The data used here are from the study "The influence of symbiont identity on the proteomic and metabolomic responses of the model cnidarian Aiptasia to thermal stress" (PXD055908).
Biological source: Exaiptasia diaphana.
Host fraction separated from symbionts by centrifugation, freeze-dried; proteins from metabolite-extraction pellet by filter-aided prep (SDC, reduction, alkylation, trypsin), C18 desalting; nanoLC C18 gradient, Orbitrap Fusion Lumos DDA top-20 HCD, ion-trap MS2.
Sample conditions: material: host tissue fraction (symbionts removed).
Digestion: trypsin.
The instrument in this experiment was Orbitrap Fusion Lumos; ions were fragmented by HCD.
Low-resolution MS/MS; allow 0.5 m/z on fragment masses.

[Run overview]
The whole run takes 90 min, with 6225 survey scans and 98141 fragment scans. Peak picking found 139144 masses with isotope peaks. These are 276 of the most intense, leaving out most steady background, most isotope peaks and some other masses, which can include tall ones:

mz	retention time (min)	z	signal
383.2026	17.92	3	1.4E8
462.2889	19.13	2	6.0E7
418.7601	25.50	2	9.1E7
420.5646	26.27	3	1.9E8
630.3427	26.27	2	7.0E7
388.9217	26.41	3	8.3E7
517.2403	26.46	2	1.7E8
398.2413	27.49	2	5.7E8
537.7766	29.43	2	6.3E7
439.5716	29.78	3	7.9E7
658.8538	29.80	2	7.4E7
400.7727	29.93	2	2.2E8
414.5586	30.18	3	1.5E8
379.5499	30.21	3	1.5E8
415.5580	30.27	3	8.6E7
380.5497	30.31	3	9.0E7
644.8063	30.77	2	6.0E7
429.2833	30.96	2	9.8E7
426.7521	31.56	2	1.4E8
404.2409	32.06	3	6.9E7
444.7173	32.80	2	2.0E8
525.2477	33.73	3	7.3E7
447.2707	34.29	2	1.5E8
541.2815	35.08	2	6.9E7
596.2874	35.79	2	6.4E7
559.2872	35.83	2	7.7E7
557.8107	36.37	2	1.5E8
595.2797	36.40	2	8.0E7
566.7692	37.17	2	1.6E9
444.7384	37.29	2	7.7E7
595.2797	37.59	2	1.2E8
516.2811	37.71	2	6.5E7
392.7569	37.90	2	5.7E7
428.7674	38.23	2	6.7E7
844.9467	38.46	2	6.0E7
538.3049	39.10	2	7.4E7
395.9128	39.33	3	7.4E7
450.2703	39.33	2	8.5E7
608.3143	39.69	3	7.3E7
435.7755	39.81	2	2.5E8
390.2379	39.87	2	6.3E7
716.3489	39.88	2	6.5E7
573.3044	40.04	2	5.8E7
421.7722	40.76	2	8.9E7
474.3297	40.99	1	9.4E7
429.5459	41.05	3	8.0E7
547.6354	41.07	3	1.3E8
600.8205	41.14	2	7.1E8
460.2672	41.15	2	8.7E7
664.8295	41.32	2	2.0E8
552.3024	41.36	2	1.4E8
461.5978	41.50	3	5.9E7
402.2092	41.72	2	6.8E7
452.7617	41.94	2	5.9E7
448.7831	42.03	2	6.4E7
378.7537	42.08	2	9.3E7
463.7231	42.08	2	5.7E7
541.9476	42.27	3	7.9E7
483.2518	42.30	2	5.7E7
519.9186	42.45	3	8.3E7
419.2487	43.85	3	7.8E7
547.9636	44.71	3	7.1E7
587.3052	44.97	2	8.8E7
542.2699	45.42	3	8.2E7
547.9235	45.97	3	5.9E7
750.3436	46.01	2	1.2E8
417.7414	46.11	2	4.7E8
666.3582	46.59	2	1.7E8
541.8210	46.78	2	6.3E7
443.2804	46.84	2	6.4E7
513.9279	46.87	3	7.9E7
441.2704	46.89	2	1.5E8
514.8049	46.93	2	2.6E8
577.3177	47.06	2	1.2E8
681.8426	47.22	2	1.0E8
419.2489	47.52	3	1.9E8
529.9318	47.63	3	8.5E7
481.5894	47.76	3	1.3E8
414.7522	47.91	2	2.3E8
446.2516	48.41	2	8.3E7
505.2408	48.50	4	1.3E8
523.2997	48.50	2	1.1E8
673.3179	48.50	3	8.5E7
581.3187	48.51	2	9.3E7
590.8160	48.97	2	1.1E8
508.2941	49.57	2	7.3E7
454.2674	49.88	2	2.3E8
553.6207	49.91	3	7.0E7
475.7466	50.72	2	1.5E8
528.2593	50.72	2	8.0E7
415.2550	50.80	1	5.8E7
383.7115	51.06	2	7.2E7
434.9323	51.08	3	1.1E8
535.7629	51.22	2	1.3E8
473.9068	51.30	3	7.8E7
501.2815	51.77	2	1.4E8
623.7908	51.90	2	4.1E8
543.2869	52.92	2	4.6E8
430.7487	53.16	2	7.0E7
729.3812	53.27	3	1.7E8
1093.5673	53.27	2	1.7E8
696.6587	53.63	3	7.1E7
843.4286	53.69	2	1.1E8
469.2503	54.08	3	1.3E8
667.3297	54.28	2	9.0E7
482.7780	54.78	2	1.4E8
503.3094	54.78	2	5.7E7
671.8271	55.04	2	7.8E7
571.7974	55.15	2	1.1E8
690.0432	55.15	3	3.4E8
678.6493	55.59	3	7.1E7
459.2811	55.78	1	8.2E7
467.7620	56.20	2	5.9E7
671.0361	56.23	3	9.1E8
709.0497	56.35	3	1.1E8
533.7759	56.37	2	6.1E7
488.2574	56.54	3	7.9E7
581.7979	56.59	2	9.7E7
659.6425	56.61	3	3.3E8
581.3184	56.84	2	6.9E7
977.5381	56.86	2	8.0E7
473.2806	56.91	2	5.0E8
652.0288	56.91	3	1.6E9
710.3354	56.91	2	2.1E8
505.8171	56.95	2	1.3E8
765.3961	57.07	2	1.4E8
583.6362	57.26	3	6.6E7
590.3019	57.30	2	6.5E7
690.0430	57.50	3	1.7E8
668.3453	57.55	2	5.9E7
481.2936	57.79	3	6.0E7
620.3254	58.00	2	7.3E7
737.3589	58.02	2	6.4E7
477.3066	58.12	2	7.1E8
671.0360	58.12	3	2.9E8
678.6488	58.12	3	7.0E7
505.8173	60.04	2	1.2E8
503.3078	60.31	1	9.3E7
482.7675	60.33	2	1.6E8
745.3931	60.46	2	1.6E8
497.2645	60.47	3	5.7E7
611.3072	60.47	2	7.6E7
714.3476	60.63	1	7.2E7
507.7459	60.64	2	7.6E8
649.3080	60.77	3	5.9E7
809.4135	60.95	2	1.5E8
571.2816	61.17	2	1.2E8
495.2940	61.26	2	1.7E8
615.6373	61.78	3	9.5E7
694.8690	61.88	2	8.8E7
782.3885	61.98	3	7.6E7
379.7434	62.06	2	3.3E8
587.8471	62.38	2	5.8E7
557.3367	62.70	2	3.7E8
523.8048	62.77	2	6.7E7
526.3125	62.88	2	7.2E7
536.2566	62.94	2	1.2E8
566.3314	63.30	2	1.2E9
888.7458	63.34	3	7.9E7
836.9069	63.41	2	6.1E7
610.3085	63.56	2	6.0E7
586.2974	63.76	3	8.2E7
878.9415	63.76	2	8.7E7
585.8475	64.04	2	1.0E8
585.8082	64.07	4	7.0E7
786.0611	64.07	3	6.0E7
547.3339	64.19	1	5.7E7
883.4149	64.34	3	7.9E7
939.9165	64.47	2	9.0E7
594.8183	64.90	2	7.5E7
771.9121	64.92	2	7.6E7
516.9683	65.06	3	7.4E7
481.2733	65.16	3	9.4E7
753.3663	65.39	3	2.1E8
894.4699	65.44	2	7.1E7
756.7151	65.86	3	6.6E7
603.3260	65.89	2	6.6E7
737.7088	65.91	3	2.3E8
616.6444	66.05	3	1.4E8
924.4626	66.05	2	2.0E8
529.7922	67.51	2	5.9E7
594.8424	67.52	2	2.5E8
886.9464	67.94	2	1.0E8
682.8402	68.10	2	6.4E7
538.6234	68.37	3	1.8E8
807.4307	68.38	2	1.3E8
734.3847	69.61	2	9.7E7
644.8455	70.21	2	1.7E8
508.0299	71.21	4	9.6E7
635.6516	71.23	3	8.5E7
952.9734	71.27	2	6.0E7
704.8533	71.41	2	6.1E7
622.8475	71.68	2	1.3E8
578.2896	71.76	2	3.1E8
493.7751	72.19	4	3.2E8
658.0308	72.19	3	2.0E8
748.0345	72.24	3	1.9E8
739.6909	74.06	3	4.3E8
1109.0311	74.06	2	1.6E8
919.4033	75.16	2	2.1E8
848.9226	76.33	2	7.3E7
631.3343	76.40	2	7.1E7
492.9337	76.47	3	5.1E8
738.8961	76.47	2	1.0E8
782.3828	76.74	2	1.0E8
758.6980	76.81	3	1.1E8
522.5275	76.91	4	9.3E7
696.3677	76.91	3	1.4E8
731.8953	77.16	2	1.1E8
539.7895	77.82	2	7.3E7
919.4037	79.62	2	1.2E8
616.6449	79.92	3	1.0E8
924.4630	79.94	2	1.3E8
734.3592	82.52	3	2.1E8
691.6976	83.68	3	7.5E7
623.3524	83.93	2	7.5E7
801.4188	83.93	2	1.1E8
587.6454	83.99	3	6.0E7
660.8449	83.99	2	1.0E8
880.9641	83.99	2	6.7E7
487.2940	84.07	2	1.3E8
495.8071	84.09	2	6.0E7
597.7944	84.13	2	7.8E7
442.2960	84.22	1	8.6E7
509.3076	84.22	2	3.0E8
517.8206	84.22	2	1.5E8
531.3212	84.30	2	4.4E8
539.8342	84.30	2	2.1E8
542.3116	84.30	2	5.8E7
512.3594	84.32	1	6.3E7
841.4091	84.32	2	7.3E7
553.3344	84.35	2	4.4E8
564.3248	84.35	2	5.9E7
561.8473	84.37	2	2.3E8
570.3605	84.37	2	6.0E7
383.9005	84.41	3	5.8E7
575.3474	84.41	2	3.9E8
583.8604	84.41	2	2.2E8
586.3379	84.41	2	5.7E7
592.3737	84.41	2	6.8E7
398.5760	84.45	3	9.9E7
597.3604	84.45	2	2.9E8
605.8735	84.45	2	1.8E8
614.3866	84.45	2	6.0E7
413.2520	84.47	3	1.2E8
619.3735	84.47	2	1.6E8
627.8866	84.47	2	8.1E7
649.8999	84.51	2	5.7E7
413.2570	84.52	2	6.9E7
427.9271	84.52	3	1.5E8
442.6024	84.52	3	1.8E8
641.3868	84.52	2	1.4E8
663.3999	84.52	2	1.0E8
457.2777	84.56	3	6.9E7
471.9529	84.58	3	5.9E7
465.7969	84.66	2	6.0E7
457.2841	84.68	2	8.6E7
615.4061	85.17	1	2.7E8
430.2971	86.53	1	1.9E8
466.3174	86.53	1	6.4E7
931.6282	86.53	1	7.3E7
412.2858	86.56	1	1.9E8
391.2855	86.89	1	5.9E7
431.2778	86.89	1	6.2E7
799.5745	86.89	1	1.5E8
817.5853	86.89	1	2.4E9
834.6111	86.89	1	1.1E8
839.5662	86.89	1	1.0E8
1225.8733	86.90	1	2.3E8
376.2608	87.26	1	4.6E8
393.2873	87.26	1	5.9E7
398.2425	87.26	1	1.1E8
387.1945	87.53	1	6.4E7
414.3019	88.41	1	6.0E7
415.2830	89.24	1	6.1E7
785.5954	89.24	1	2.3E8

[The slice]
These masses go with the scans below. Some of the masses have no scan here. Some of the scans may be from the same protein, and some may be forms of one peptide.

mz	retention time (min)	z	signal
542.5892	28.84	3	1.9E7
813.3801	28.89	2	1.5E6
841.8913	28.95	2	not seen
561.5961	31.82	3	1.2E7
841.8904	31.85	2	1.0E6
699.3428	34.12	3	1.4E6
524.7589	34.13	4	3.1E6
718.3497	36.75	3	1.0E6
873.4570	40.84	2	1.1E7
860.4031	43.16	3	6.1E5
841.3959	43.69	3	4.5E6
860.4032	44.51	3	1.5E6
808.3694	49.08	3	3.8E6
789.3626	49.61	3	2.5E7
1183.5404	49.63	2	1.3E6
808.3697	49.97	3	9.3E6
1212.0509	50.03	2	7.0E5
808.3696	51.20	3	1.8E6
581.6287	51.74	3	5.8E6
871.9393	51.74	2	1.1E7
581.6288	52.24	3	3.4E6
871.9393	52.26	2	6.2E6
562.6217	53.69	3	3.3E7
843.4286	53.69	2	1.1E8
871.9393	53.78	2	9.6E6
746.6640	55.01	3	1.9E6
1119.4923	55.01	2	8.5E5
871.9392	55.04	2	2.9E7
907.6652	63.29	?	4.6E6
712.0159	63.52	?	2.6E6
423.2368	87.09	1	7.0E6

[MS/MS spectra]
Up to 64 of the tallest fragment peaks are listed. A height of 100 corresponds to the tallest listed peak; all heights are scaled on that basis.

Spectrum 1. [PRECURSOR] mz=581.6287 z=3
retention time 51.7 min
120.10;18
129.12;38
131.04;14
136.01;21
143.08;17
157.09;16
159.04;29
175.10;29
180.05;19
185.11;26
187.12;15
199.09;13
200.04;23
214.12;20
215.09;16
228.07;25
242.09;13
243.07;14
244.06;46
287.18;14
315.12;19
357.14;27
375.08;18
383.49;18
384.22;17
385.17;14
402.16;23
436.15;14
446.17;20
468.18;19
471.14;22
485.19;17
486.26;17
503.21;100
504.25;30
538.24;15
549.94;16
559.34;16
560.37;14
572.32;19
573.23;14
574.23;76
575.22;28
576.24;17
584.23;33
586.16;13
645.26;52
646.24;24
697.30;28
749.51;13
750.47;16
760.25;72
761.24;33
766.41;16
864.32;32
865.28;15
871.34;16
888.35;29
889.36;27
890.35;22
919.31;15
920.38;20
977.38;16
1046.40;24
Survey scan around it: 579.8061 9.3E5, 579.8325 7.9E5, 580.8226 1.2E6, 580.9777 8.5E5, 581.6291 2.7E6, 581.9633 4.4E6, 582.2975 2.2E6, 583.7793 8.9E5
Assignment: [Carbamidomethyl]-VQADLLSAQDAAGAAER - 55%; alternatively VQAD[Carbamidomethyl]LLSAQDAAGAAER - 20%
Protein: Myosin heavy chain (A0A913XA98), if the peptide is right
Peak assignments, taking the likeliest candidate: 129.12 = a1, 157.09 = b1 or y1-18, 175.10 = y1, 357.14 = y3-18, 375.08 = y3, 446.17 = y4, 471.14 = b4, 485.19 = y5-18, 503.21 = y5, 504.25 = y5 iso1, 549.94 = b10^2+, 574.23 = y6, 575.22 = y6 iso1, 584.23 = b5, 645.26 = y7, 646.24 = y7 iso1, 697.30 = b6, 760.25 = y8, 761.24 = y8 iso1, 871.34 = y9-17, 888.35 = y9, 1046.40 = y11

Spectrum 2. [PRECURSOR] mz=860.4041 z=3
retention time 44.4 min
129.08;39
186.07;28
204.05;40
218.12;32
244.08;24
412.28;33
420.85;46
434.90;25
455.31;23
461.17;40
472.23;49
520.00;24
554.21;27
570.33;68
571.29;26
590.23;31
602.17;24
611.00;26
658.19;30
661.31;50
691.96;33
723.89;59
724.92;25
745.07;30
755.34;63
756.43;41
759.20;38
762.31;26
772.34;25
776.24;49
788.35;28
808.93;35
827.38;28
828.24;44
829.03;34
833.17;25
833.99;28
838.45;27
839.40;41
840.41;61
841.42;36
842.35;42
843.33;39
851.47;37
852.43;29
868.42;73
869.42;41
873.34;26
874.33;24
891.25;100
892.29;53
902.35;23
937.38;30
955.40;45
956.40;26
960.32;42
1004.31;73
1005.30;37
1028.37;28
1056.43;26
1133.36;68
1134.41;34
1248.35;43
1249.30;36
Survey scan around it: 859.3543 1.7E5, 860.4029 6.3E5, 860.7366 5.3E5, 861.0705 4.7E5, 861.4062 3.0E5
Assignment: [Carbamidomethyl]-RKLDGQISTM[Oxidation]QDELDDAENEAK - 55%; alternatively RKLD[Carbamidomethyl]GQISTM[Oxidation]QDELDDAENEAK - 10%
Protein: Myosin heavy chain (A0A913XA98), if the peptide is right
Peak assignments, taking the likeliest candidate: 186.07 = a1, 218.12 = y2, 434.90 = b7^2+, 455.31 = b3, 461.17 = y4, 570.33 = b4, 571.29 = b4 iso1, 590.23 = y5, 602.17 = b10^2+ or b15^3+, 661.31 = y6, 723.89 = b12^2+, 745.07 = b19^3+, 755.34 = b6, 762.31 = y13^2+, 776.24 = y7, 788.35 = b13^2+, 868.42 = b7, 869.42 = b7 iso1, 873.34 = y8-18, 891.25 = y8, 892.29 = y8 iso1, 902.35 = b15^2+, 937.38 = b8-18, 955.40 = b8, 956.40 = b8 iso1, 960.32 = b16^2+, 1004.31 = y9, 1056.43 = b9, 1133.36 = y10, 1134.41 = y10 iso1, 1248.35 = y11, 1249.30 = y11 iso1

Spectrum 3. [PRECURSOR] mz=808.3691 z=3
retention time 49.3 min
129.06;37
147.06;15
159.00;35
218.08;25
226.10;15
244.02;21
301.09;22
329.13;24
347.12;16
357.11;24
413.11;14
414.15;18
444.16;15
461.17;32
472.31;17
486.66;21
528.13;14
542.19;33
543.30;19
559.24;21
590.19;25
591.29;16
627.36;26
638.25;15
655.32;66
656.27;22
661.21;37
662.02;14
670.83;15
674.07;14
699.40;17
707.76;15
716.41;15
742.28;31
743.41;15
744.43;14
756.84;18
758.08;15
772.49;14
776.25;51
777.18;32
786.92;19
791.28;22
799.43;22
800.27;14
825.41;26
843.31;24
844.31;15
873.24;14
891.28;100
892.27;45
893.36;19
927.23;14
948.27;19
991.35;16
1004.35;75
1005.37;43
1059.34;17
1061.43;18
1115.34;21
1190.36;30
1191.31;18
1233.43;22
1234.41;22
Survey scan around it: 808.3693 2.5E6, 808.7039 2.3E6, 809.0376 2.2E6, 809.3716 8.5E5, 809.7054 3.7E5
Assignment: KLDGQISTM[Oxidation]QDE[Carbamidomethyl]LDDAENEAK - 55%; alternatively KLDGQISTM[Oxidation]QD[Carbamidomethyl]ELDDAENEAK - 10%; alternatively KLDGQISTM[Oxidation]QDELD[Carbamidomethyl]DAENEAK - 5%
Protein: Myosin heavy chain (A0A913XA98), if the peptide is right
Peak assignments, taking the likeliest candidate: 129.06 = y1-18, 147.06 = y1, 218.08 = y2, 329.13 = a3 or y3-18, 347.12 = y3, 357.11 = b3, 414.15 = b4, 444.16 = y4-17, 461.17 = y4, 542.19 = b5, 590.19 = y5, 638.25 = b6-17, 655.32 = b6, 656.27 = b6 iso1, 661.21 = y6, 662.02 = y6 iso1, 742.28 = b7, 743.41 = b7 iso1, 776.25 = y7, 777.18 = y7 iso1, 791.28 = y13^2+, 825.41 = b8-18, 843.31 = b8, 844.31 = b8 iso1, 873.24 = y8-18 or b15-17^2+, 891.28 = y8, 892.27 = y8 iso1, 1004.35 = y9, 1190.36 = y10, 1191.31 = y10 iso1, 1233.43 = b11

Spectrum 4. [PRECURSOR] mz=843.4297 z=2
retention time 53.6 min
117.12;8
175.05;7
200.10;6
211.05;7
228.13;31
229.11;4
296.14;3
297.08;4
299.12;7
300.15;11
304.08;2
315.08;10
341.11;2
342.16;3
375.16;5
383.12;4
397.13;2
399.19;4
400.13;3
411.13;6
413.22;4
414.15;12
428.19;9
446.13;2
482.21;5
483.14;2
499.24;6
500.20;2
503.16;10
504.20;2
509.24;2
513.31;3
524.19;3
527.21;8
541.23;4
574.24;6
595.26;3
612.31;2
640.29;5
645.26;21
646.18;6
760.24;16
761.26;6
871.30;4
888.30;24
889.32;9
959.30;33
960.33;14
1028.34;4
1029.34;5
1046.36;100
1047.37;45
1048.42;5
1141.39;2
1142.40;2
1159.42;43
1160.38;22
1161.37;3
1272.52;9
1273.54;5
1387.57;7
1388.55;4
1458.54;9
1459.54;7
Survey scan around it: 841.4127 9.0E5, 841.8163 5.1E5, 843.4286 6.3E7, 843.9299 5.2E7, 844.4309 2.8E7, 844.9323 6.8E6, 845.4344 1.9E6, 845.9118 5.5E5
Assignment: VQADLLSAQDAAGAAER - 99%
Protein: Myosin heavy chain (A0A913XA98)
Peak assignments: 175.05 = y1, 200.10 = a2, 211.05 = b2-17, 228.13 = b2, 299.12 = b3, 304.08 = y2, 375.16 = y3, 397.13 = b4-17, 414.15 = b4, 428.19 = y4-18, 446.13 = y4, 499.24 = a5, 503.16 = y5, 504.20 = y5 iso1, 509.24 = b5-18, 527.21 = b5, 574.24 = y6, 612.31 = a6, 640.29 = b6, 645.26 = y7, 646.18 = y7 iso1, 760.24 = y8, 761.26 = y8 iso1, 871.30 = y9-17, 888.30 = y9, 889.32 = y9 iso1, 959.30 = y10, 960.33 = y10 iso1, 1028.34 = y11-18, 1029.34 = y11-17, 1046.36 = y11, 1047.37 = y11 iso1, 1141.39 = y12-18, 1142.40 = y12-17, 1159.42 = y12, 1160.38 = y12 iso1, 1272.52 = y13, 1273.54 = y13 iso1, 1387.57 = y14, 1388.55 = y14 iso1, 1458.54 = y15, 1459.54 = y15 iso1

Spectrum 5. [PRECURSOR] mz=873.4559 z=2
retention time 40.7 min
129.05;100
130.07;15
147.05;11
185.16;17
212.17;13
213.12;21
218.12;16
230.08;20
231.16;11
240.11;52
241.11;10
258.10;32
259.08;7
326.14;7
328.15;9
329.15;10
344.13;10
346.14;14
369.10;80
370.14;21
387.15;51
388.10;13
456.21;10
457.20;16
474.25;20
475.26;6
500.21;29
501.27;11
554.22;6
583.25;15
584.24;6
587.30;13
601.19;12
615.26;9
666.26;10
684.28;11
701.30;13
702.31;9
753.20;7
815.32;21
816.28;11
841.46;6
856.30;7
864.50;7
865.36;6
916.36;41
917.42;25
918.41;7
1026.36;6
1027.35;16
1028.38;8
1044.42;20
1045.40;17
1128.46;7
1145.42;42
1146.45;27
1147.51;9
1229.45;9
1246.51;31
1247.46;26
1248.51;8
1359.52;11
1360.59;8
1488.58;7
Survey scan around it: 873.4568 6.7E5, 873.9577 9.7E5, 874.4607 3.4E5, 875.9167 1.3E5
Assignment: [Carbamidomethyl]-VTELTTQTNNLQQAK - 70%
Protein: Myosin heavy chain (A0A913XA98), if the peptide is right
Peak assignments: 129.05 = a1, 147.05 = y1, 218.12 = y2, 230.08 = a2, 240.11 = b2-18, 258.10 = b2, 328.15 = y3-18, 329.15 = y3-17, 346.14 = y3, 369.10 = b3-18, 370.14 = b3-18 iso1, 387.15 = b3, 388.10 = b3 iso1, 456.21 = y4-18, 457.20 = y4-17, 474.25 = y4, 475.26 = y4 iso1, 500.21 = b4, 501.27 = b4 iso1, 583.25 = b5-18, 584.24 = b5-18 iso1, 587.30 = y5, 601.19 = b5, 684.28 = b6-18 or y6-17, 701.30 = y6, 702.31 = b6, 815.32 = y7, 816.28 = y7 iso1, 864.50 = p-18^2+, 916.36 = y8, 917.42 = y8 iso1, 1026.36 = y9-18, 1027.35 = b9-18, 1044.42 = y9, 1128.46 = y10-17, 1145.42 = y10, 1146.45 = y10 iso1, 1229.45 = y11-17, 1246.51 = y11, 1247.46 = y11 iso1, 1359.52 = y12, 1360.59 = y12 iso1, 1488.58 = y13

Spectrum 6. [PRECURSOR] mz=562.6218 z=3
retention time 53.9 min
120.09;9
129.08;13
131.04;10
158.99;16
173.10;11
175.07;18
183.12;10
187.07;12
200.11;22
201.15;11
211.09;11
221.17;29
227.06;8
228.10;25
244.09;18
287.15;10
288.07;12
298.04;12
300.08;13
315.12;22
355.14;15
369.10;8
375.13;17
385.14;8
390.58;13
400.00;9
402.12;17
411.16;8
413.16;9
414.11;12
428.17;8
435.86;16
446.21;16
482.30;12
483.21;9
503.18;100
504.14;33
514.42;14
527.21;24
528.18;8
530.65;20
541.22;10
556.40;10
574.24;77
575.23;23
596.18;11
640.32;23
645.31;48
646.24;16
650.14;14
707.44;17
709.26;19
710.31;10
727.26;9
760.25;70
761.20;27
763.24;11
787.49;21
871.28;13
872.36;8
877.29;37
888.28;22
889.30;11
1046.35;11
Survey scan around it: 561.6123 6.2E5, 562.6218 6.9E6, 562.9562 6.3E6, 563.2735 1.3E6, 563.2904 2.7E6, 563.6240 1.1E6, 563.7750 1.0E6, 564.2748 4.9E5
The same neutral mass as scan 4, at another charge and at about the same time. Recurring here: scan 4's y3, y4, y5, y6, y7, y8, y9 and y11.
Assignment: VQADLLSAQDAAGAAER - 99%
Protein: Myosin heavy chain (A0A913XA98)
Peak assignments: 175.07 = y1, 200.11 = a2, 211.09 = b2-17, 228.10 = b2, 375.13 = y3, 414.11 = b4, 428.17 = y4-18, 446.21 = y4, 503.18 = y5, 504.14 = y5 iso1, 527.21 = b5, 528.18 = b5 iso1, 574.24 = y6, 575.23 = y6 iso1, 640.32 = b6, 645.31 = y7, 646.24 = y7 iso1, 727.26 = b7, 760.25 = y8, 761.20 = y8 iso1, 871.28 = y9-17, 872.36 = y9-17 iso1, 888.28 = y9, 889.30 = y9 iso1, 1046.35 = y11

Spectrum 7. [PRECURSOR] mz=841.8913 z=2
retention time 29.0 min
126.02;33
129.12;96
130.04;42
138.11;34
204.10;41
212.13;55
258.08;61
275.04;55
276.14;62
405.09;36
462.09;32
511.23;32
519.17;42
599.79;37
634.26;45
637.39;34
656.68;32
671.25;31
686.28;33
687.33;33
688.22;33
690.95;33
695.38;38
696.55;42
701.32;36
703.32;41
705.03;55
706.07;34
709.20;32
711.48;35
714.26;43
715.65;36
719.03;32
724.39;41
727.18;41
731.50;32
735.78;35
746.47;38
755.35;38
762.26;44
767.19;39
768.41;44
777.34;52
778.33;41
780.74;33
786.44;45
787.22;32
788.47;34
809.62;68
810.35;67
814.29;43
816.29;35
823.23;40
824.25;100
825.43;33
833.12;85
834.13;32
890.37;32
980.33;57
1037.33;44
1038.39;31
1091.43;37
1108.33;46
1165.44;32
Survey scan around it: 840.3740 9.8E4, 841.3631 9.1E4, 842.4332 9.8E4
Assignment: M[Oxidation]KE[Carbamidomethyl]IQFQADEDQK - 60%; alternatively [Carbamidomethyl]-M[Oxidation]KEIQFQADEDQK - 10%
Protein: Myosin heavy chain (A0A913XA98), if the peptide is right
Peak assignments, taking the likeliest candidate: 275.04 = y2, 276.14 = b2, 462.09 = b3, 519.17 = y4, 634.26 = y5, 703.32 = b5, 705.03 = y6, 768.41 = y12^2+, 980.33 = y8, 1108.33 = y9

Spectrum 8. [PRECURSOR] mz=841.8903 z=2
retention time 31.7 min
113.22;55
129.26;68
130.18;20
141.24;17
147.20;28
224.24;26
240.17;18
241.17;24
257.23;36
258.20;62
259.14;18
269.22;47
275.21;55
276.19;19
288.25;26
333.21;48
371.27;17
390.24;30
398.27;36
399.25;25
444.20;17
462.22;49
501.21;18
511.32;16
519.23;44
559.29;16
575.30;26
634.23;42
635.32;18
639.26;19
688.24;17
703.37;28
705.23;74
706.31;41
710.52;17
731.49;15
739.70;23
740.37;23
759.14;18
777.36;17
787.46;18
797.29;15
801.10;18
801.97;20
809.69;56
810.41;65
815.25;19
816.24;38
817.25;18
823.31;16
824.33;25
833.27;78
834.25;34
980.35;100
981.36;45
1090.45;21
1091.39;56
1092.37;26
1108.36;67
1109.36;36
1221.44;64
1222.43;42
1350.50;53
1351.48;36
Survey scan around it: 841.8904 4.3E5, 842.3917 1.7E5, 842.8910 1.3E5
Assignment: [Carbamidomethyl]-M[Oxidation]KEIQFQADEDQK - 90%
Protein: Myosin heavy chain (A0A913XA98)
Peak assignments: 147.20 = y1, 257.23 = y2-18, 275.21 = y2, 333.21 = b2, 390.24 = y3, 444.20 = b3-18, 462.22 = b3, 501.21 = y4-18, 519.23 = y4, 575.30 = b4, 634.23 = y5, 635.32 = y5 iso1, 688.24 = y6-17, 703.37 = b5, 705.23 = y6, 706.31 = y6 iso1, 739.70 = y12^2+, 815.25 = y7-18, 833.27 = y7, 834.25 = y7 iso1, 980.35 = y8, 981.36 = y8 iso1, 1090.45 = y9-18, 1108.36 = y9, 1109.36 = y9 iso1, 1221.44 = y10, 1222.43 = y10 iso1, 1350.50 = y11, 1351.48 = y11 iso1

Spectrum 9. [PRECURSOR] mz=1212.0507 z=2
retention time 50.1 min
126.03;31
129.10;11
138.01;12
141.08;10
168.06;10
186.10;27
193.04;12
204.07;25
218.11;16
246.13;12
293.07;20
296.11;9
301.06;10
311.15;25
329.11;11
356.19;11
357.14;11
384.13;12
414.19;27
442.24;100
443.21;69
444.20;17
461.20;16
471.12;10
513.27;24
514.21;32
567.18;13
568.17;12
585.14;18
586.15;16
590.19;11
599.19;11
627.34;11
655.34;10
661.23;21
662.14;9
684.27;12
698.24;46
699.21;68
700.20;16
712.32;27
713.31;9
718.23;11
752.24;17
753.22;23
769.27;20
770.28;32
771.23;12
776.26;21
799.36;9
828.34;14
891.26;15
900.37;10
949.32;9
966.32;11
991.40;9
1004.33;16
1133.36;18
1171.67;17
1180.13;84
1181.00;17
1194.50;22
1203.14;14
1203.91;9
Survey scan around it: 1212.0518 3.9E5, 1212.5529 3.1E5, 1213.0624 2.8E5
Assignment: [Carbamidomethyl]-KLDGQISTM[Oxidation]QDELDDAENEAK - 75%; alternatively K[Carbamidomethyl]LDGQISTM[Oxidation]QDELDDAENEAK - 5%; alternatively KLD[Carbamidomethyl]GQISTM[Oxidation]QDELDDAENEAK - 5%
Protein: Myosin heavy chain (A0A913XA98)
Peak assignments, taking the likeliest candidate: 129.10 = y1-18, 186.10 = b1, 218.11 = y2, 329.11 = y3-18, 414.19 = b3, 461.20 = y4, 471.12 = b4, 567.18 = y10^2+, 590.19 = y5, 599.19 = b5, 661.23 = y6, 662.14 = y6 iso1, 684.27 = a6, 712.32 = b6, 713.31 = b6 iso1, 776.26 = y7, 799.36 = b7, 891.26 = y8, 900.37 = b8, 1004.33 = y9, 1133.36 = y10, 1203.14 = p-18^2+

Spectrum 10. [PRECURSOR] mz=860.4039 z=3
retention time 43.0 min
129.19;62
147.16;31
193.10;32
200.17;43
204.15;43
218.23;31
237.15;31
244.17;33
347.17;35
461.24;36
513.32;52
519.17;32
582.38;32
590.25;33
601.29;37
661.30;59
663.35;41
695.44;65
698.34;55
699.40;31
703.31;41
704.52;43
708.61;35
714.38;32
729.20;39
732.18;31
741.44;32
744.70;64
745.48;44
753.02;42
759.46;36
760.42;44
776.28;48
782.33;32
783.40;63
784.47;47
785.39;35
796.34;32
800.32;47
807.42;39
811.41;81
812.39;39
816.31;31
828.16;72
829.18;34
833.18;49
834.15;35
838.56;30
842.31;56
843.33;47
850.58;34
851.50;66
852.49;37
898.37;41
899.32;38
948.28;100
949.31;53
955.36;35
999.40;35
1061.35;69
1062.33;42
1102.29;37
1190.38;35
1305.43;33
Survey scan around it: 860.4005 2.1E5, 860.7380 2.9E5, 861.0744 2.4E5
Assignment: RKLDGQISTM[Oxidation]QDELD[Carbamidomethyl]DAENEAK - 45%; alternatively RKLDGQISTM[Oxidation]QDELDD[Carbamidomethyl]AENEAK - 25%
Protein: Myosin heavy chain (A0A913XA98), if the peptide is right
Peak assignments, taking the likeliest candidate: 147.16 = y1, 218.23 = y2, 347.17 = y3, 461.24 = y4, 513.32 = b4, 590.25 = y5, 661.30 = y6, 695.44 = b12^2+, 698.34 = b6, 699.40 = b6 iso1, 776.28 = y7, 811.41 = b7, 812.39 = b7 iso1, 816.31 = b14^2+, 898.37 = b8, 948.28 = y8, 949.31 = y8 iso1, 1061.35 = y9, 1062.33 = y9 iso1, 1190.38 = y10, 1305.43 = y11

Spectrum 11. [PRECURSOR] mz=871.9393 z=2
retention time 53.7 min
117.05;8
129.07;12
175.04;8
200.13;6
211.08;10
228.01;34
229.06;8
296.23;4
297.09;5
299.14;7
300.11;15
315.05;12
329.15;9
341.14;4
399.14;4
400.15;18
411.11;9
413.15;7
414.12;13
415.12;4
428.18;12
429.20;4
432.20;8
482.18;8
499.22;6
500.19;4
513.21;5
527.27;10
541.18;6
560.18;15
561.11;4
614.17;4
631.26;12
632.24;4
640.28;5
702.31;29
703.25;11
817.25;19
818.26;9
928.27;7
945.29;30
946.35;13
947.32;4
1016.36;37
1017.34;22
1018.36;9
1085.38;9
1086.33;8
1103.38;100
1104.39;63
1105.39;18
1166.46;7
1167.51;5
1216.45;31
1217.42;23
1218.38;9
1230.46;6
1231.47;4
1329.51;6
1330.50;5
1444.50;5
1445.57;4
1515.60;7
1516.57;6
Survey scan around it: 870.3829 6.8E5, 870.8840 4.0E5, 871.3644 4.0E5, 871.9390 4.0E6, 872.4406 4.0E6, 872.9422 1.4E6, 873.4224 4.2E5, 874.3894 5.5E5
Compared with scan 4, the neutral mass is about 57.02 Da heavier. Recurring here: scan 4's b2, b3, b4, b5, b6 and y1. Moved by the same mass: that scan's y3 to 432.20, y5 to 560.18, y6 to 631.26, y7 to 702.31, y8 to 817.25.
Assignment: VQADLLSAQDAAGAAE[Carbamidomethyl]R - 75%
Protein: Myosin heavy chain (A0A913XA98), if the peptide is right
Peak assignments: 175.04 = y1, 200.13 = a2, 211.08 = b2-17, 228.01 = b2, 299.14 = b3, 400.15 = y8-18^2+, 414.12 = b4, 432.20 = y3, 499.22 = a5, 527.27 = b5, 560.18 = y5, 561.11 = y5 iso1, 614.17 = y6-17, 631.26 = y6, 632.24 = y6 iso1, 640.28 = b6, 702.31 = y7, 703.25 = y7 iso1, 817.25 = y8, 818.26 = y8 iso1, 928.27 = y9-17, 945.29 = y9, 946.35 = y9 iso1, 1016.36 = y10, 1017.34 = y10 iso1, 1085.38 = y11-18, 1103.38 = y11, 1104.39 = y11 iso1, 1166.46 = b12-17, 1167.51 = b12-17 iso1, 1216.45 = y12, 1217.42 = y12 iso1, 1329.51 = y13, 1330.50 = y13 iso1, 1444.50 = y14, 1445.57 = y14 iso1, 1515.60 = y15, 1516.57 = y15 iso1

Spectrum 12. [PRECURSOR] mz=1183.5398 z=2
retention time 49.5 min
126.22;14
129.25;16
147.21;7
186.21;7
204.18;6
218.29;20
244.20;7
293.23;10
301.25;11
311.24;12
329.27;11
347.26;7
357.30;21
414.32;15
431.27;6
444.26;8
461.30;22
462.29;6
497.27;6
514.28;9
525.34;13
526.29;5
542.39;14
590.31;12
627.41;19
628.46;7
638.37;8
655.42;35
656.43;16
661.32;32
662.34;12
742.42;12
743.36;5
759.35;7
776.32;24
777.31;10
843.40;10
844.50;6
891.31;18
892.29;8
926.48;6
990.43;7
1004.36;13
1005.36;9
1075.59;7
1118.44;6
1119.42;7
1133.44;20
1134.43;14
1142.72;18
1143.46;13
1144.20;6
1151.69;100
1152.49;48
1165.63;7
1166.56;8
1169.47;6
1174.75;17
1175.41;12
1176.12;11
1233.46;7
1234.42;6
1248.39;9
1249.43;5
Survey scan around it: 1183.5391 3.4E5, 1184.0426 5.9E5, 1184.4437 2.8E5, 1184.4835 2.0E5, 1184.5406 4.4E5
Assignment: KLDGQISTM[Oxidation]QDELDDAENEAK - 99%
Protein: Myosin heavy chain (A0A913XA98)
Peak assignments: 129.25 = y1-18, 147.21 = y1, 218.29 = y2, 329.27 = a3, 347.26 = y3, 357.30 = b3, 414.32 = b4, 444.26 = y4-17, 461.30 = y4, 462.29 = y4 iso1, 514.28 = a5, 525.34 = b5-17, 526.29 = b5-17 iso1, 542.39 = b5, 590.31 = y5, 627.41 = a6, 638.37 = b6-17, 655.42 = b6, 656.43 = b6 iso1, 661.32 = y6, 662.34 = y6 iso1, 742.42 = b7, 743.36 = b7 iso1, 759.35 = y7-17, 776.32 = y7, 777.31 = y7 iso1, 843.40 = b8, 844.50 = b8 iso1, 891.31 = y8, 892.29 = y8 iso1, 990.43 = b9, 1004.36 = y9, 1005.36 = y9 iso1, 1118.44 = b10, 1133.44 = y10, 1134.43 = y10 iso1, 1174.75 = p-18^2+, 1233.46 = b11, 1234.42 = b11 iso1, 1248.39 = y11, 1249.43 = y11 iso1

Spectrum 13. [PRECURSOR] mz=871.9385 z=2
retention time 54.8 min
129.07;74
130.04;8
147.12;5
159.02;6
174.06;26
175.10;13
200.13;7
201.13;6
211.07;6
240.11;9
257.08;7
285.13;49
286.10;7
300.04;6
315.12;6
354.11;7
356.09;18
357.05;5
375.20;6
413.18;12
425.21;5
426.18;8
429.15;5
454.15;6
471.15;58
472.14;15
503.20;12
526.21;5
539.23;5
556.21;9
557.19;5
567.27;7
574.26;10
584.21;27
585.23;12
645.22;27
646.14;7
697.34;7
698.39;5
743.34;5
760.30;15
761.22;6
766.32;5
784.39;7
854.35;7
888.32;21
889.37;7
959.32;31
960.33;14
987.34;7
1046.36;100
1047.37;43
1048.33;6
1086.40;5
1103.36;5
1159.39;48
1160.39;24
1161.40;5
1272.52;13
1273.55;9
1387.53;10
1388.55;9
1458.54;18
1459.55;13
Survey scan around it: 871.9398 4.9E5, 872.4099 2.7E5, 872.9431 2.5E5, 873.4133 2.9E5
Relative to scan 4, the neutral mass is about 57.02 Da heavier. Shared peaks include scan 4's y8, y9, y10, y11, y12, y13, y14 and y15. Moved by the same mass: scan 4's b2 to 285.13, b3 to 356.09, b4 to 471.15, b5 to 584.21, b6 to 697.34.
Assignment: [Carbamidomethyl]-VQADLLSAQDAAGAAER - 70%
Protein: Myosin heavy chain (A0A913XA98), if the peptide is right
Peak assignments: 129.07 = a1, 257.08 = a2, 285.13 = b2, 356.09 = b3, 375.20 = y3, 429.15 = y4-17, 454.15 = b4-17, 471.15 = b4, 472.14 = b4 iso1, 503.20 = y5, 556.21 = a5 or y6-18, 567.27 = b5-17, 574.26 = y6, 584.21 = b5, 585.23 = b5 iso1, 645.22 = y7, 646.14 = y7 iso1, 697.34 = b6, 743.34 = y8-17, 760.30 = y8, 761.22 = y8 iso1, 766.32 = b7-18, 784.39 = b7, 888.32 = y9, 889.37 = y9 iso1, 959.32 = y10, 960.33 = y10 iso1, 1046.36 = y11, 1047.37 = y11 iso1, 1159.39 = y12, 1160.39 = y12 iso1, 1272.52 = y13, 1273.55 = y13 iso1, 1387.53 = y14, 1388.55 = y14 iso1, 1458.54 = y15, 1459.55 = y15 iso1

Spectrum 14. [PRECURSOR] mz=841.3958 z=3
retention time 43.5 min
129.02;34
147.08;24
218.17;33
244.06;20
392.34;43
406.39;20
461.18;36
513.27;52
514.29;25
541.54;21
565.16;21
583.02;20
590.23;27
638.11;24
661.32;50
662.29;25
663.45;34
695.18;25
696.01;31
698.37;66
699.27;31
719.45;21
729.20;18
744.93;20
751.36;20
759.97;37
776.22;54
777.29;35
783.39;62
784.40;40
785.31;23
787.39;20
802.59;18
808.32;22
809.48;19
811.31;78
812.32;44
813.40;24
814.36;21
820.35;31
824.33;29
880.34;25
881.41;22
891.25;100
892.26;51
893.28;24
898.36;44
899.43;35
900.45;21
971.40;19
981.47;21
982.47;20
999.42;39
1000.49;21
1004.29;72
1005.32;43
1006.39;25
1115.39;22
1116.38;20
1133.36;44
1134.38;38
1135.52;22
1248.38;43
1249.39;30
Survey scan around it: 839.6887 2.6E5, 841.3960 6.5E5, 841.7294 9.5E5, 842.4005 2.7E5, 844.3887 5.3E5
Compared with scan 12, this peptide measures about 156.10 Da heavier. Shared peaks include that scan's y4, y5, y6, y7, y8, y9, y10 and y11. Shifted by that mass: scan 12's b3 to 513.27 (b4 here), b5 to 698.37 (b6 here), b6 to 811.31 (b7 here), b7 to 898.36 (b8 here), b8 to 999.42 (b9 here).
Assignment: RKLDGQISTM[Oxidation]QDELDDAENEAK - 99%
Protein: Myosin heavy chain (A0A913XA98)
Peak assignments: 129.02 = a1 or y1-18, 147.08 = y1, 218.17 = y2, 406.39 = b7^2+, 461.18 = y4, 513.27 = b4, 583.02 = b15^3+, 590.23 = y5, 638.11 = b11^2+, 661.32 = y6, 662.29 = y6 iso1, 695.18 = b12^2+, 698.37 = b6, 699.27 = b6 iso1, 759.97 = b13^2+, 776.22 = y7, 811.31 = b7, 812.32 = b7 iso1, 880.34 = b8-18, 891.25 = y8, 892.26 = y8 iso1, 898.36 = b8, 971.40 = a9, 981.47 = b9-18, 999.42 = b9, 1000.49 = b9 iso1, 1004.29 = y9, 1115.39 = y10-18, 1133.36 = y10, 1134.38 = y10 iso1, 1248.38 = y11, 1249.39 = y11 iso1

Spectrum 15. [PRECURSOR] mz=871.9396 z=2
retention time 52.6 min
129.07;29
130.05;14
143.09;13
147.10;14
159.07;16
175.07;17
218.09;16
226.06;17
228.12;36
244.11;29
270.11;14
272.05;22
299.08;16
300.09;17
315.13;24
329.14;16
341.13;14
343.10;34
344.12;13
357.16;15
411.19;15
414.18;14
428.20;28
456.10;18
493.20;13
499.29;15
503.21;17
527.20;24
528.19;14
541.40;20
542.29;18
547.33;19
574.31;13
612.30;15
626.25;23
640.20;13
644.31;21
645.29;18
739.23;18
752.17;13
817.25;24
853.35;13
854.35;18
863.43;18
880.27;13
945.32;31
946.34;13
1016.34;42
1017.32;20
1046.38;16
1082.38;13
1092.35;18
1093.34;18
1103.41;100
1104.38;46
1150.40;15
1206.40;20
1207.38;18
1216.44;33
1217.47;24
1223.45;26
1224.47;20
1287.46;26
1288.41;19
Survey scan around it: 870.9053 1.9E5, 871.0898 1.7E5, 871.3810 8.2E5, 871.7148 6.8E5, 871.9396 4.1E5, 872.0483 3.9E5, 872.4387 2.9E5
Relative to scan 4, the neutral mass is about 57.02 Da heavier. Recurring here: that scan's b2, b3, b4, b5, b6, y1, y5 and y6. Moved by the same mass: that scan's y8 to 817.25, y9 to 945.32, y10 to 1016.34, y11 to 1103.41, y12 to 1216.44.
Assignment: VQADLLSAQD[Carbamidomethyl]AAGAAER - 90%
Protein: Myosin heavy chain (A0A913XA98)
Peak assignments: 175.07 = y1, 228.12 = b2, 299.08 = b3, 414.18 = b4, 503.21 = y5, 527.20 = b5, 574.31 = y6, 612.30 = a6, 640.20 = b6, 817.25 = y8, 945.32 = y9, 946.34 = y9 iso1, 1016.34 = y10, 1017.32 = y10 iso1, 1103.41 = y11, 1104.38 = y11 iso1, 1216.44 = y12, 1217.47 = y12 iso1, 1223.45 = b12-17, 1224.47 = b12-17 iso1

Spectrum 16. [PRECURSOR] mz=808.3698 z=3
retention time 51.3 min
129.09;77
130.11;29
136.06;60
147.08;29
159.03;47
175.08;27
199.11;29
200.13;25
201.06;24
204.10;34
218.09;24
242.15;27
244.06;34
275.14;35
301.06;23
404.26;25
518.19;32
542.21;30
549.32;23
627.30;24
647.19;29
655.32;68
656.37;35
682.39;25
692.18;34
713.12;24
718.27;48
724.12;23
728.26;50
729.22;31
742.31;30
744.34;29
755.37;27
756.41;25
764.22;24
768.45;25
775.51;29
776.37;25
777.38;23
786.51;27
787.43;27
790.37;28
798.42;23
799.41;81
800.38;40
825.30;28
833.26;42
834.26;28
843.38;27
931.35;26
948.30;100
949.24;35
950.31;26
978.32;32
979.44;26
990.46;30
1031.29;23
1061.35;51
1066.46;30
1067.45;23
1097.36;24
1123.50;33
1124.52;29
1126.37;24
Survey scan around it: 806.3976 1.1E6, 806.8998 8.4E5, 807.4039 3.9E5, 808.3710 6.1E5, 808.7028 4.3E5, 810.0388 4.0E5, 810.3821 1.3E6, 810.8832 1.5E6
Compared with scan 12, the neutral mass is about 57.02 Da heavier. Shared peaks include scan 12's b5, b6, b7, b8, b9, y1 and y2. Moved by the same mass: scan 12's y3 to 404.26, y4 to 518.19, y5 to 647.19, y6 to 718.27, y7 to 833.26.
Assignment: KLDGQISTM[Oxidation]QDELDDAENE[Carbamidomethyl]AK - 75%
Protein: Myosin heavy chain (A0A913XA98), if the peptide is right
Peak assignments: 129.09 = y1-18, 147.08 = y1, 218.09 = y2, 242.15 = b2, 404.26 = y3, 518.19 = y4, 542.21 = b5, 627.30 = a6, 647.19 = y5, 655.32 = b6, 656.37 = b6 iso1, 718.27 = y6, 742.31 = b7, 825.30 = b8-18, 833.26 = y7, 834.26 = y7 iso1, 843.38 = b8, 948.30 = y8, 949.24 = y8 iso1, 990.46 = b9, 1061.35 = y9

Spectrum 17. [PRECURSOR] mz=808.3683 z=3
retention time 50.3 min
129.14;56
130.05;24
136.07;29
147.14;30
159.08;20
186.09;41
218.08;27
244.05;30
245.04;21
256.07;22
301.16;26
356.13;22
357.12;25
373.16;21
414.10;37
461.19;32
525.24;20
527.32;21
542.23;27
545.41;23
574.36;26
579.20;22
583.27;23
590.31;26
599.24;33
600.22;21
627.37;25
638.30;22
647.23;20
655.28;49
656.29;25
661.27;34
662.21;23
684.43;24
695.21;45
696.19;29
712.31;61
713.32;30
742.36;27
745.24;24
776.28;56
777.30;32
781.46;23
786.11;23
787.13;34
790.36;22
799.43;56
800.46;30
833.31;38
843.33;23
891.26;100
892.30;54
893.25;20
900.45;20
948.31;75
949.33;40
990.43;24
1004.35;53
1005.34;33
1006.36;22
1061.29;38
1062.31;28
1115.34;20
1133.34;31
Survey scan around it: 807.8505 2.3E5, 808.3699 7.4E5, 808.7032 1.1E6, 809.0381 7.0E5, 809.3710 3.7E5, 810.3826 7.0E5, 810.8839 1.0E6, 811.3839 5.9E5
Assignment: unidentified

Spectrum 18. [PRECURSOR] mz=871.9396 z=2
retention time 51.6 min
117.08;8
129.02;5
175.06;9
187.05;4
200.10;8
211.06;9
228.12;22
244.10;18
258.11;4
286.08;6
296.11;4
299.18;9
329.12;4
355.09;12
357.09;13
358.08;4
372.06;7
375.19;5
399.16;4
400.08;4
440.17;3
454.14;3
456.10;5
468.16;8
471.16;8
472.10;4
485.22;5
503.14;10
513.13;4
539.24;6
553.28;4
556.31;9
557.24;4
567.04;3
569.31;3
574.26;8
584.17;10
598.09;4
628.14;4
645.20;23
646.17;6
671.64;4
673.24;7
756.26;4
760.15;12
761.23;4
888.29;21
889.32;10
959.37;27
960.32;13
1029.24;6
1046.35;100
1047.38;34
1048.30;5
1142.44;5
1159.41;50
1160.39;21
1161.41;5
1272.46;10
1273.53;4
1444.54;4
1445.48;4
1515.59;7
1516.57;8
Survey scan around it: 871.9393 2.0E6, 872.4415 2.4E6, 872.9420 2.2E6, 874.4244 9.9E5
Same precursor as scan 15. A modification may sit on another residue here, which would move the fragments between the two sites. The peaks in common include that scan's b2, b3, y1, y5 and y6.
Assignment: VQAD[Carbamidomethyl]LLSAQDAAGAAER - 90%
Protein: Myosin heavy chain (A0A913XA98)
Peak assignments: 175.06 = y1, 200.10 = a2, 211.06 = b2-17, 228.12 = b2, 286.08 = y2-18, 299.18 = b3, 357.09 = y3-18, 375.19 = y3, 454.14 = b4-17, 471.16 = b4, 485.22 = y5-18, 503.14 = y5, 556.31 = a5 or y6-18, 567.04 = b5-17, 574.26 = y6, 584.17 = b5, 645.20 = y7, 646.17 = y7 iso1, 756.26 = a7, 760.15 = y8, 761.23 = y8 iso1, 888.29 = y9, 889.32 = y9 iso1, 959.37 = y10, 960.32 = y10 iso1, 1046.35 = y11, 1047.38 = y11 iso1, 1142.44 = y12-17, 1159.41 = y12, 1160.39 = y12 iso1, 1272.46 = y13, 1273.53 = y13 iso1, 1444.54 = y14, 1445.48 = y14 iso1, 1515.59 = y15, 1516.57 = y15 iso1

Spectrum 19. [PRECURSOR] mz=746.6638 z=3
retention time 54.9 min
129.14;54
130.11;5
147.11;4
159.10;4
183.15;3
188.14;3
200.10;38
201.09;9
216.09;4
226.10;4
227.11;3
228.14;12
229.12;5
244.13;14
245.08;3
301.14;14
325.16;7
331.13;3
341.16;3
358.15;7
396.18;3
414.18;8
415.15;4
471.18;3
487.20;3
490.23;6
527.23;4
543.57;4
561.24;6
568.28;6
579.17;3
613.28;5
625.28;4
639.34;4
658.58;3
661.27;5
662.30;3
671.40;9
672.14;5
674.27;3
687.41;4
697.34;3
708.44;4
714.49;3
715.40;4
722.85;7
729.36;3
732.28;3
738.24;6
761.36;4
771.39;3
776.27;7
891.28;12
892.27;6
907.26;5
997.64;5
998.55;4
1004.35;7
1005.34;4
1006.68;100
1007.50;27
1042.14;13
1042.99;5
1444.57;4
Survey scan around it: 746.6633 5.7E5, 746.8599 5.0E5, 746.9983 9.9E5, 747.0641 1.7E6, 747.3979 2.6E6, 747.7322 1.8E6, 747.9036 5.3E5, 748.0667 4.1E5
Against scan 12, the neutral mass is about 128.10 Da lighter. Shared peaks include that scan's y1, y6, y7, y8 and y9. Moved by the same mass: scan 12's b5 to 414.18 (b4 here), b6 to 527.23 (b5 here), b8 to 715.40 (b7 here).
Assignment: LDGQISTM[Oxidation]QDELDDAENEAK - 90%
Protein: Myosin heavy chain (A0A913XA98)
Peak assignments: 129.14 = y1-18, 147.11 = y1, 200.10 = y2-18, 331.13 = y6^2+, 396.18 = b4-18, 414.18 = b4, 527.23 = b5, 661.27 = y6, 674.27 = b12^2+, 697.34 = b7-18, 715.40 = b7, 722.85 = b13-18^2+, 776.27 = y7, 891.28 = y8, 892.27 = y8 iso1, 1004.35 = y9, 1444.57 = b13-18

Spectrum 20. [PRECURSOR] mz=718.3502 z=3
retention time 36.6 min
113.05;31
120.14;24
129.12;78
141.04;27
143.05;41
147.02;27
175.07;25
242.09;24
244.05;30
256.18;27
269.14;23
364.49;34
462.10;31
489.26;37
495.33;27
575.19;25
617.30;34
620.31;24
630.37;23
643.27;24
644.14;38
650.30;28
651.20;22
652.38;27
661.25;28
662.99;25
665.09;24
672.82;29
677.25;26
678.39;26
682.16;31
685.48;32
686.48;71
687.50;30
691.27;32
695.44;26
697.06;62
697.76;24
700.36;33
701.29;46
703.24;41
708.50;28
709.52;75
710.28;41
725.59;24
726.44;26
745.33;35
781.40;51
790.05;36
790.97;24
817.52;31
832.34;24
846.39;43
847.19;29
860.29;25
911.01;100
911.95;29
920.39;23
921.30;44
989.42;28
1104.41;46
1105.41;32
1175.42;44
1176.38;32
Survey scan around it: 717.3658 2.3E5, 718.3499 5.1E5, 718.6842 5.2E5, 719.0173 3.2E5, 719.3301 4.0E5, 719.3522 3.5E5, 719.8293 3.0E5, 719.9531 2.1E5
Against scan 8, the neutral mass is about 470.26 Da heavier. Shared peaks include scan 8's b3, b4 and b5. Moved by the same mass: scan 8's y1 to 617.30 (y5 here), y2 to 745.33 (y6 here), y3 to 860.29 (y7 here), y4 to 989.42 (y8 here), y5 to 1104.41 (y9 here).
Assignment: [Carbamidomethyl]-M[Oxidation]KEIQFQADEDQKNLSR - 65%; alternatively M[Oxidation]K[Carbamidomethyl]EIQFQADEDQKNLSR - 5%
Protein: Myosin heavy chain (A0A913XA98), if the peptide is right
Peak assignments, taking the likeliest candidate: 175.07 = y1, 244.05 = y2-18, 462.10 = b3, 489.26 = y4, 495.33 = y8^2+, 575.19 = b4, 617.30 = y5, 643.27 = y11-18^2+, 650.30 = y16^3+, 652.38 = y11^2+, 703.24 = b5, 725.59 = y12^2+, 745.33 = y6, 790.05 = y13^2+, 832.34 = b6-18, 846.39 = y14^2+, 860.29 = y7, 911.01 = y15^2+, 989.42 = y8, 1104.41 = y9, 1105.41 = y9 iso1, 1175.42 = y10, 1176.38 = y10 iso1

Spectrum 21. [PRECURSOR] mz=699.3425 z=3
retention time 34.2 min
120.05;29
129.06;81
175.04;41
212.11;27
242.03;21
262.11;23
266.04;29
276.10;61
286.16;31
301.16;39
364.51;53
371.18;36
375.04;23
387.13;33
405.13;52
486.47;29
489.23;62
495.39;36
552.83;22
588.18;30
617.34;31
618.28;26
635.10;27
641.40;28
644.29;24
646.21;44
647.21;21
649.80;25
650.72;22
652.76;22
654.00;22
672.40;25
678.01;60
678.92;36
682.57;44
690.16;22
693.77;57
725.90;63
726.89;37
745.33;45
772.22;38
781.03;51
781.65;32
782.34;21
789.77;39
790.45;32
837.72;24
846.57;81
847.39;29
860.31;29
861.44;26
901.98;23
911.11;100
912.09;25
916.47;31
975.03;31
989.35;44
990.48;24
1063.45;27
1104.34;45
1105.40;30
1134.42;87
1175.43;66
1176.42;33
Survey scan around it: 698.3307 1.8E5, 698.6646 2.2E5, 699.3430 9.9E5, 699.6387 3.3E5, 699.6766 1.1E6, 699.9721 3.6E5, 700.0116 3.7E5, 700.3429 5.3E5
Assignment: M[Oxidation]KEIQFQADEDQKNLSR - 99%
Protein: Myosin heavy chain (A0A913XA98)
Peak assignments: 120.05 = imm(F), 175.04 = y1, 262.11 = y2, 276.10 = b2, 375.04 = y3, 405.13 = b3, 489.23 = y4, 495.39 = y8^2+, 552.83 = y9^2+, 588.18 = y10^2+, 617.34 = y5, 641.40 = b16^3+, 646.21 = b5, 647.21 = b5 iso1, 652.76 = y11^2+, 725.90 = y12^2+, 745.33 = y6, 789.77 = y13^2+, 846.57 = y14^2+, 860.31 = y7, 901.98 = y15-18^2+, 911.11 = y15^2+, 975.03 = y16^2+, 989.35 = y8, 990.48 = y8 iso1, 1104.34 = y9, 1105.40 = y9 iso1, 1175.43 = y10, 1176.42 = y10 iso1

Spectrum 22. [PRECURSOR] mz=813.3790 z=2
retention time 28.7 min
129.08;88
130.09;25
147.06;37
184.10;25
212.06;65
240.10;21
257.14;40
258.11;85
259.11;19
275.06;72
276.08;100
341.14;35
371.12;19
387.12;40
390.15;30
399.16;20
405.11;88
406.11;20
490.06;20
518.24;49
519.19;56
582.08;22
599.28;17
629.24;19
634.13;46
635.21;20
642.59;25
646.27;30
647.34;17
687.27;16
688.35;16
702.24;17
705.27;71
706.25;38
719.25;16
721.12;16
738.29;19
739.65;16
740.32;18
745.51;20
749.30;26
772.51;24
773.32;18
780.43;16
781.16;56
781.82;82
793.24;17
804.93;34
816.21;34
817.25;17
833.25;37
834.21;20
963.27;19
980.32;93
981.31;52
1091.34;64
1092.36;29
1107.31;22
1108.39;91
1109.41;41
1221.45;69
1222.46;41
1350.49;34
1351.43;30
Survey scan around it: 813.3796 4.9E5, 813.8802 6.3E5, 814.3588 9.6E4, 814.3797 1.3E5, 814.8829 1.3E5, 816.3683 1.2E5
Compared with scan 8, this peptide measures about 57.02 Da lighter. Recurring here: that scan's y4, y5, y6, y7, y8, y9, y10 and y11. Moved by the same mass: scan 8's b2 to 276.08, b3 to 405.11, b4 to 518.24, b5 to 646.27.
Assignment: M[Oxidation]KEIQFQADEDQK - 99%
Protein: Myosin heavy chain (A0A913XA98)
Peak assignments: 129.08 = y1-18, 147.06 = y1, 257.14 = y2-18, 258.11 = b2-18 or y2-17, 275.06 = y2, 276.08 = b2, 387.12 = b3-18, 390.15 = y3, 405.11 = b3, 406.11 = b3 iso1, 518.24 = b4, 519.19 = y4, 629.24 = b5-17, 634.13 = y5, 635.21 = y5 iso1, 646.27 = b5, 687.27 = y6-18, 705.27 = y6, 706.25 = y6 iso1, 740.32 = b12^2+ or y12^2+, 793.24 = b6, 833.25 = y7, 834.21 = y7 iso1, 963.27 = y8-17, 980.32 = y8, 981.31 = y8 iso1, 1107.31 = b9, 1108.39 = y9, 1109.41 = y9 iso1, 1221.45 = y10, 1222.46 = y10 iso1, 1350.49 = y11

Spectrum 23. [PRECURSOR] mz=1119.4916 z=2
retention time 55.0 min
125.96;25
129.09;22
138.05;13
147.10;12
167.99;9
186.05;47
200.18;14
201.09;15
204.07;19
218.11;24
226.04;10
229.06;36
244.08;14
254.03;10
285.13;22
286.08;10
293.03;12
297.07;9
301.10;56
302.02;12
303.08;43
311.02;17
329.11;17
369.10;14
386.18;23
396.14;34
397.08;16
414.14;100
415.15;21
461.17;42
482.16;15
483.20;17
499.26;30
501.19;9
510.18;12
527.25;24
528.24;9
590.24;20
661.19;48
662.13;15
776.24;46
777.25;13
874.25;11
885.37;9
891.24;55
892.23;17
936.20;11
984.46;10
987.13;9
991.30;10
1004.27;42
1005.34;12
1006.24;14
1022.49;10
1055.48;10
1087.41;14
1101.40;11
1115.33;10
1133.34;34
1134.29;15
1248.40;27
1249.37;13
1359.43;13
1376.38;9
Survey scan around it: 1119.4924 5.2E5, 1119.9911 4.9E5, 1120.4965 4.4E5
The same neutral mass as scan 19, in a different charge state and at about the same time. Recurring here: that scan's b4, b5, y1, y6, y7, y8 and y9.
Assignment: LDGQISTM[Oxidation]QDELDDAENEAK - 99%
Protein: Myosin heavy chain (A0A913XA98)
Peak assignments: 129.09 = y1-18, 147.10 = y1, 201.09 = a2 or y2-17, 218.11 = y2, 229.06 = b2, 286.08 = b3, 329.11 = y3-18, 386.18 = a4, 396.14 = b4-18, 414.14 = b4, 415.15 = b4 iso1, 461.17 = y4, 499.26 = a5, 510.18 = b5-17, 527.25 = b5, 528.24 = b5 iso1, 590.24 = y5, 661.19 = y6, 662.13 = y6 iso1, 776.24 = y7, 777.25 = y7 iso1, 874.25 = y8-17, 891.24 = y8, 892.23 = y8 iso1, 1004.27 = y9, 1005.34 = y9 iso1, 1087.41 = b10-18, 1133.34 = y10, 1134.29 = y10 iso1, 1248.40 = y11, 1249.37 = y11 iso1, 1359.43 = y12-17, 1376.38 = y12

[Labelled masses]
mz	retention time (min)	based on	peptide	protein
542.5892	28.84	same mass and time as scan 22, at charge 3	M[Oxidation]KEIQFQADEDQK	Myosin heavy chain (A0A913XA98)
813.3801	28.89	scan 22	M[Oxidation]KEIQFQADEDQK	Myosin heavy chain (A0A913XA98)
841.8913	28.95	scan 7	M[Oxidation]KE[Carbamidomethyl]IQFQADEDQK (uncertain)	Myosin heavy chain (A0A913XA98), if the peptide is right
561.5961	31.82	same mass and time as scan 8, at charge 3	[Carbamidomethyl]-M[Oxidation]KEIQFQADEDQK	Myosin heavy chain (A0A913XA98)
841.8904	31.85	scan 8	[Carbamidomethyl]-M[Oxidation]KEIQFQADEDQK	Myosin heavy chain (A0A913XA98)
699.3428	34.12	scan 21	M[Oxidation]KEIQFQADEDQKNLSR	Myosin heavy chain (A0A913XA98)
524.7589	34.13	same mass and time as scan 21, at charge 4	M[Oxidation]KEIQFQADEDQKNLSR	Myosin heavy chain (A0A913XA98)
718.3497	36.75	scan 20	[Carbamidomethyl]-M[Oxidation]KEIQFQADEDQKNLSR (uncertain)	Myosin heavy chain (A0A913XA98), if the peptide is right
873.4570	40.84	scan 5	[Carbamidomethyl]-VTELTTQTNNLQQAK (uncertain)	Myosin heavy chain (A0A913XA98), if the peptide is right
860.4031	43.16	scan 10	RKLDGQISTM[Oxidation]QDELD[Carbamidomethyl]DAENEAK (only a guess)	Myosin heavy chain (A0A913XA98), if the peptide is right
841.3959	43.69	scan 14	RKLDGQISTM[Oxidation]QDELDDAENEAK	Myosin heavy chain (A0A913XA98)
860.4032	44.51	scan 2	[Carbamidomethyl]-RKLDGQISTM[Oxidation]QDELDDAENEAK (uncertain)	Myosin heavy chain (A0A913XA98), if the peptide is right
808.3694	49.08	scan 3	KLDGQISTM[Oxidation]QDE[Carbamidomethyl]LDDAENEAK (uncertain)	Myosin heavy chain (A0A913XA98), if the peptide is right
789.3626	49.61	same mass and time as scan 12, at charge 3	KLDGQISTM[Oxidation]QDELDDAENEAK	Myosin heavy chain (A0A913XA98)
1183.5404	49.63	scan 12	KLDGQISTM[Oxidation]QDELDDAENEAK	Myosin heavy chain (A0A913XA98)
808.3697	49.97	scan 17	unknown	-
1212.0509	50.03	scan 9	[Carbamidomethyl]-KLDGQISTM[Oxidation]QDELDDAENEAK (site uncertain)	Myosin heavy chain (A0A913XA98)
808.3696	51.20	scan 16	KLDGQISTM[Oxidation]QDELDDAENE[Carbamidomethyl]AK (uncertain)	Myosin heavy chain (A0A913XA98), if the peptide is right
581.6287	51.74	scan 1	[Carbamidomethyl]-VQADLLSAQDAAGAAER (uncertain)	Myosin heavy chain (A0A913XA98), if the peptide is right
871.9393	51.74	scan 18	VQAD[Carbamidomethyl]LLSAQDAAGAAER	Myosin heavy chain (A0A913XA98)
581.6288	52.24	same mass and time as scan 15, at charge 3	VQADLLSAQD[Carbamidomethyl]AAGAAER	Myosin heavy chain (A0A913XA98)
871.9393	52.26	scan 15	VQADLLSAQD[Carbamidomethyl]AAGAAER	Myosin heavy chain (A0A913XA98)
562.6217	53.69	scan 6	VQADLLSAQDAAGAAER	Myosin heavy chain (A0A913XA98)
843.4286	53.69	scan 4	VQADLLSAQDAAGAAER	Myosin heavy chain (A0A913XA98)
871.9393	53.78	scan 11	VQADLLSAQDAAGAAE[Carbamidomethyl]R (uncertain)	Myosin heavy chain (A0A913XA98), if the peptide is right
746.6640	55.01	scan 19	LDGQISTM[Oxidation]QDELDDAENEAK	Myosin heavy chain (A0A913XA98)
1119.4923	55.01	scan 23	LDGQISTM[Oxidation]QDELDDAENEAK	Myosin heavy chain (A0A913XA98)
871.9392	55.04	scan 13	[Carbamidomethyl]-VQADLLSAQDAAGAAER (uncertain)	Myosin heavy chain (A0A913XA98), if the peptide is right
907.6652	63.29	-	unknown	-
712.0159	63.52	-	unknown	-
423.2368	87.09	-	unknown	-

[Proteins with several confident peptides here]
- Scans 4, 6, 8, 9, 12, 14, 15, 18, 19, 21, 22 and 23: 6 peptides of Myosin heavy chain (A0A913XA98). These scans cover residues 1714-1735, 1751-1767 and 1833-1849 of its 1944 residues. Scans 1, 2, 3, 5, 7, 10, 11, 13, 16 and 20 may belong here too.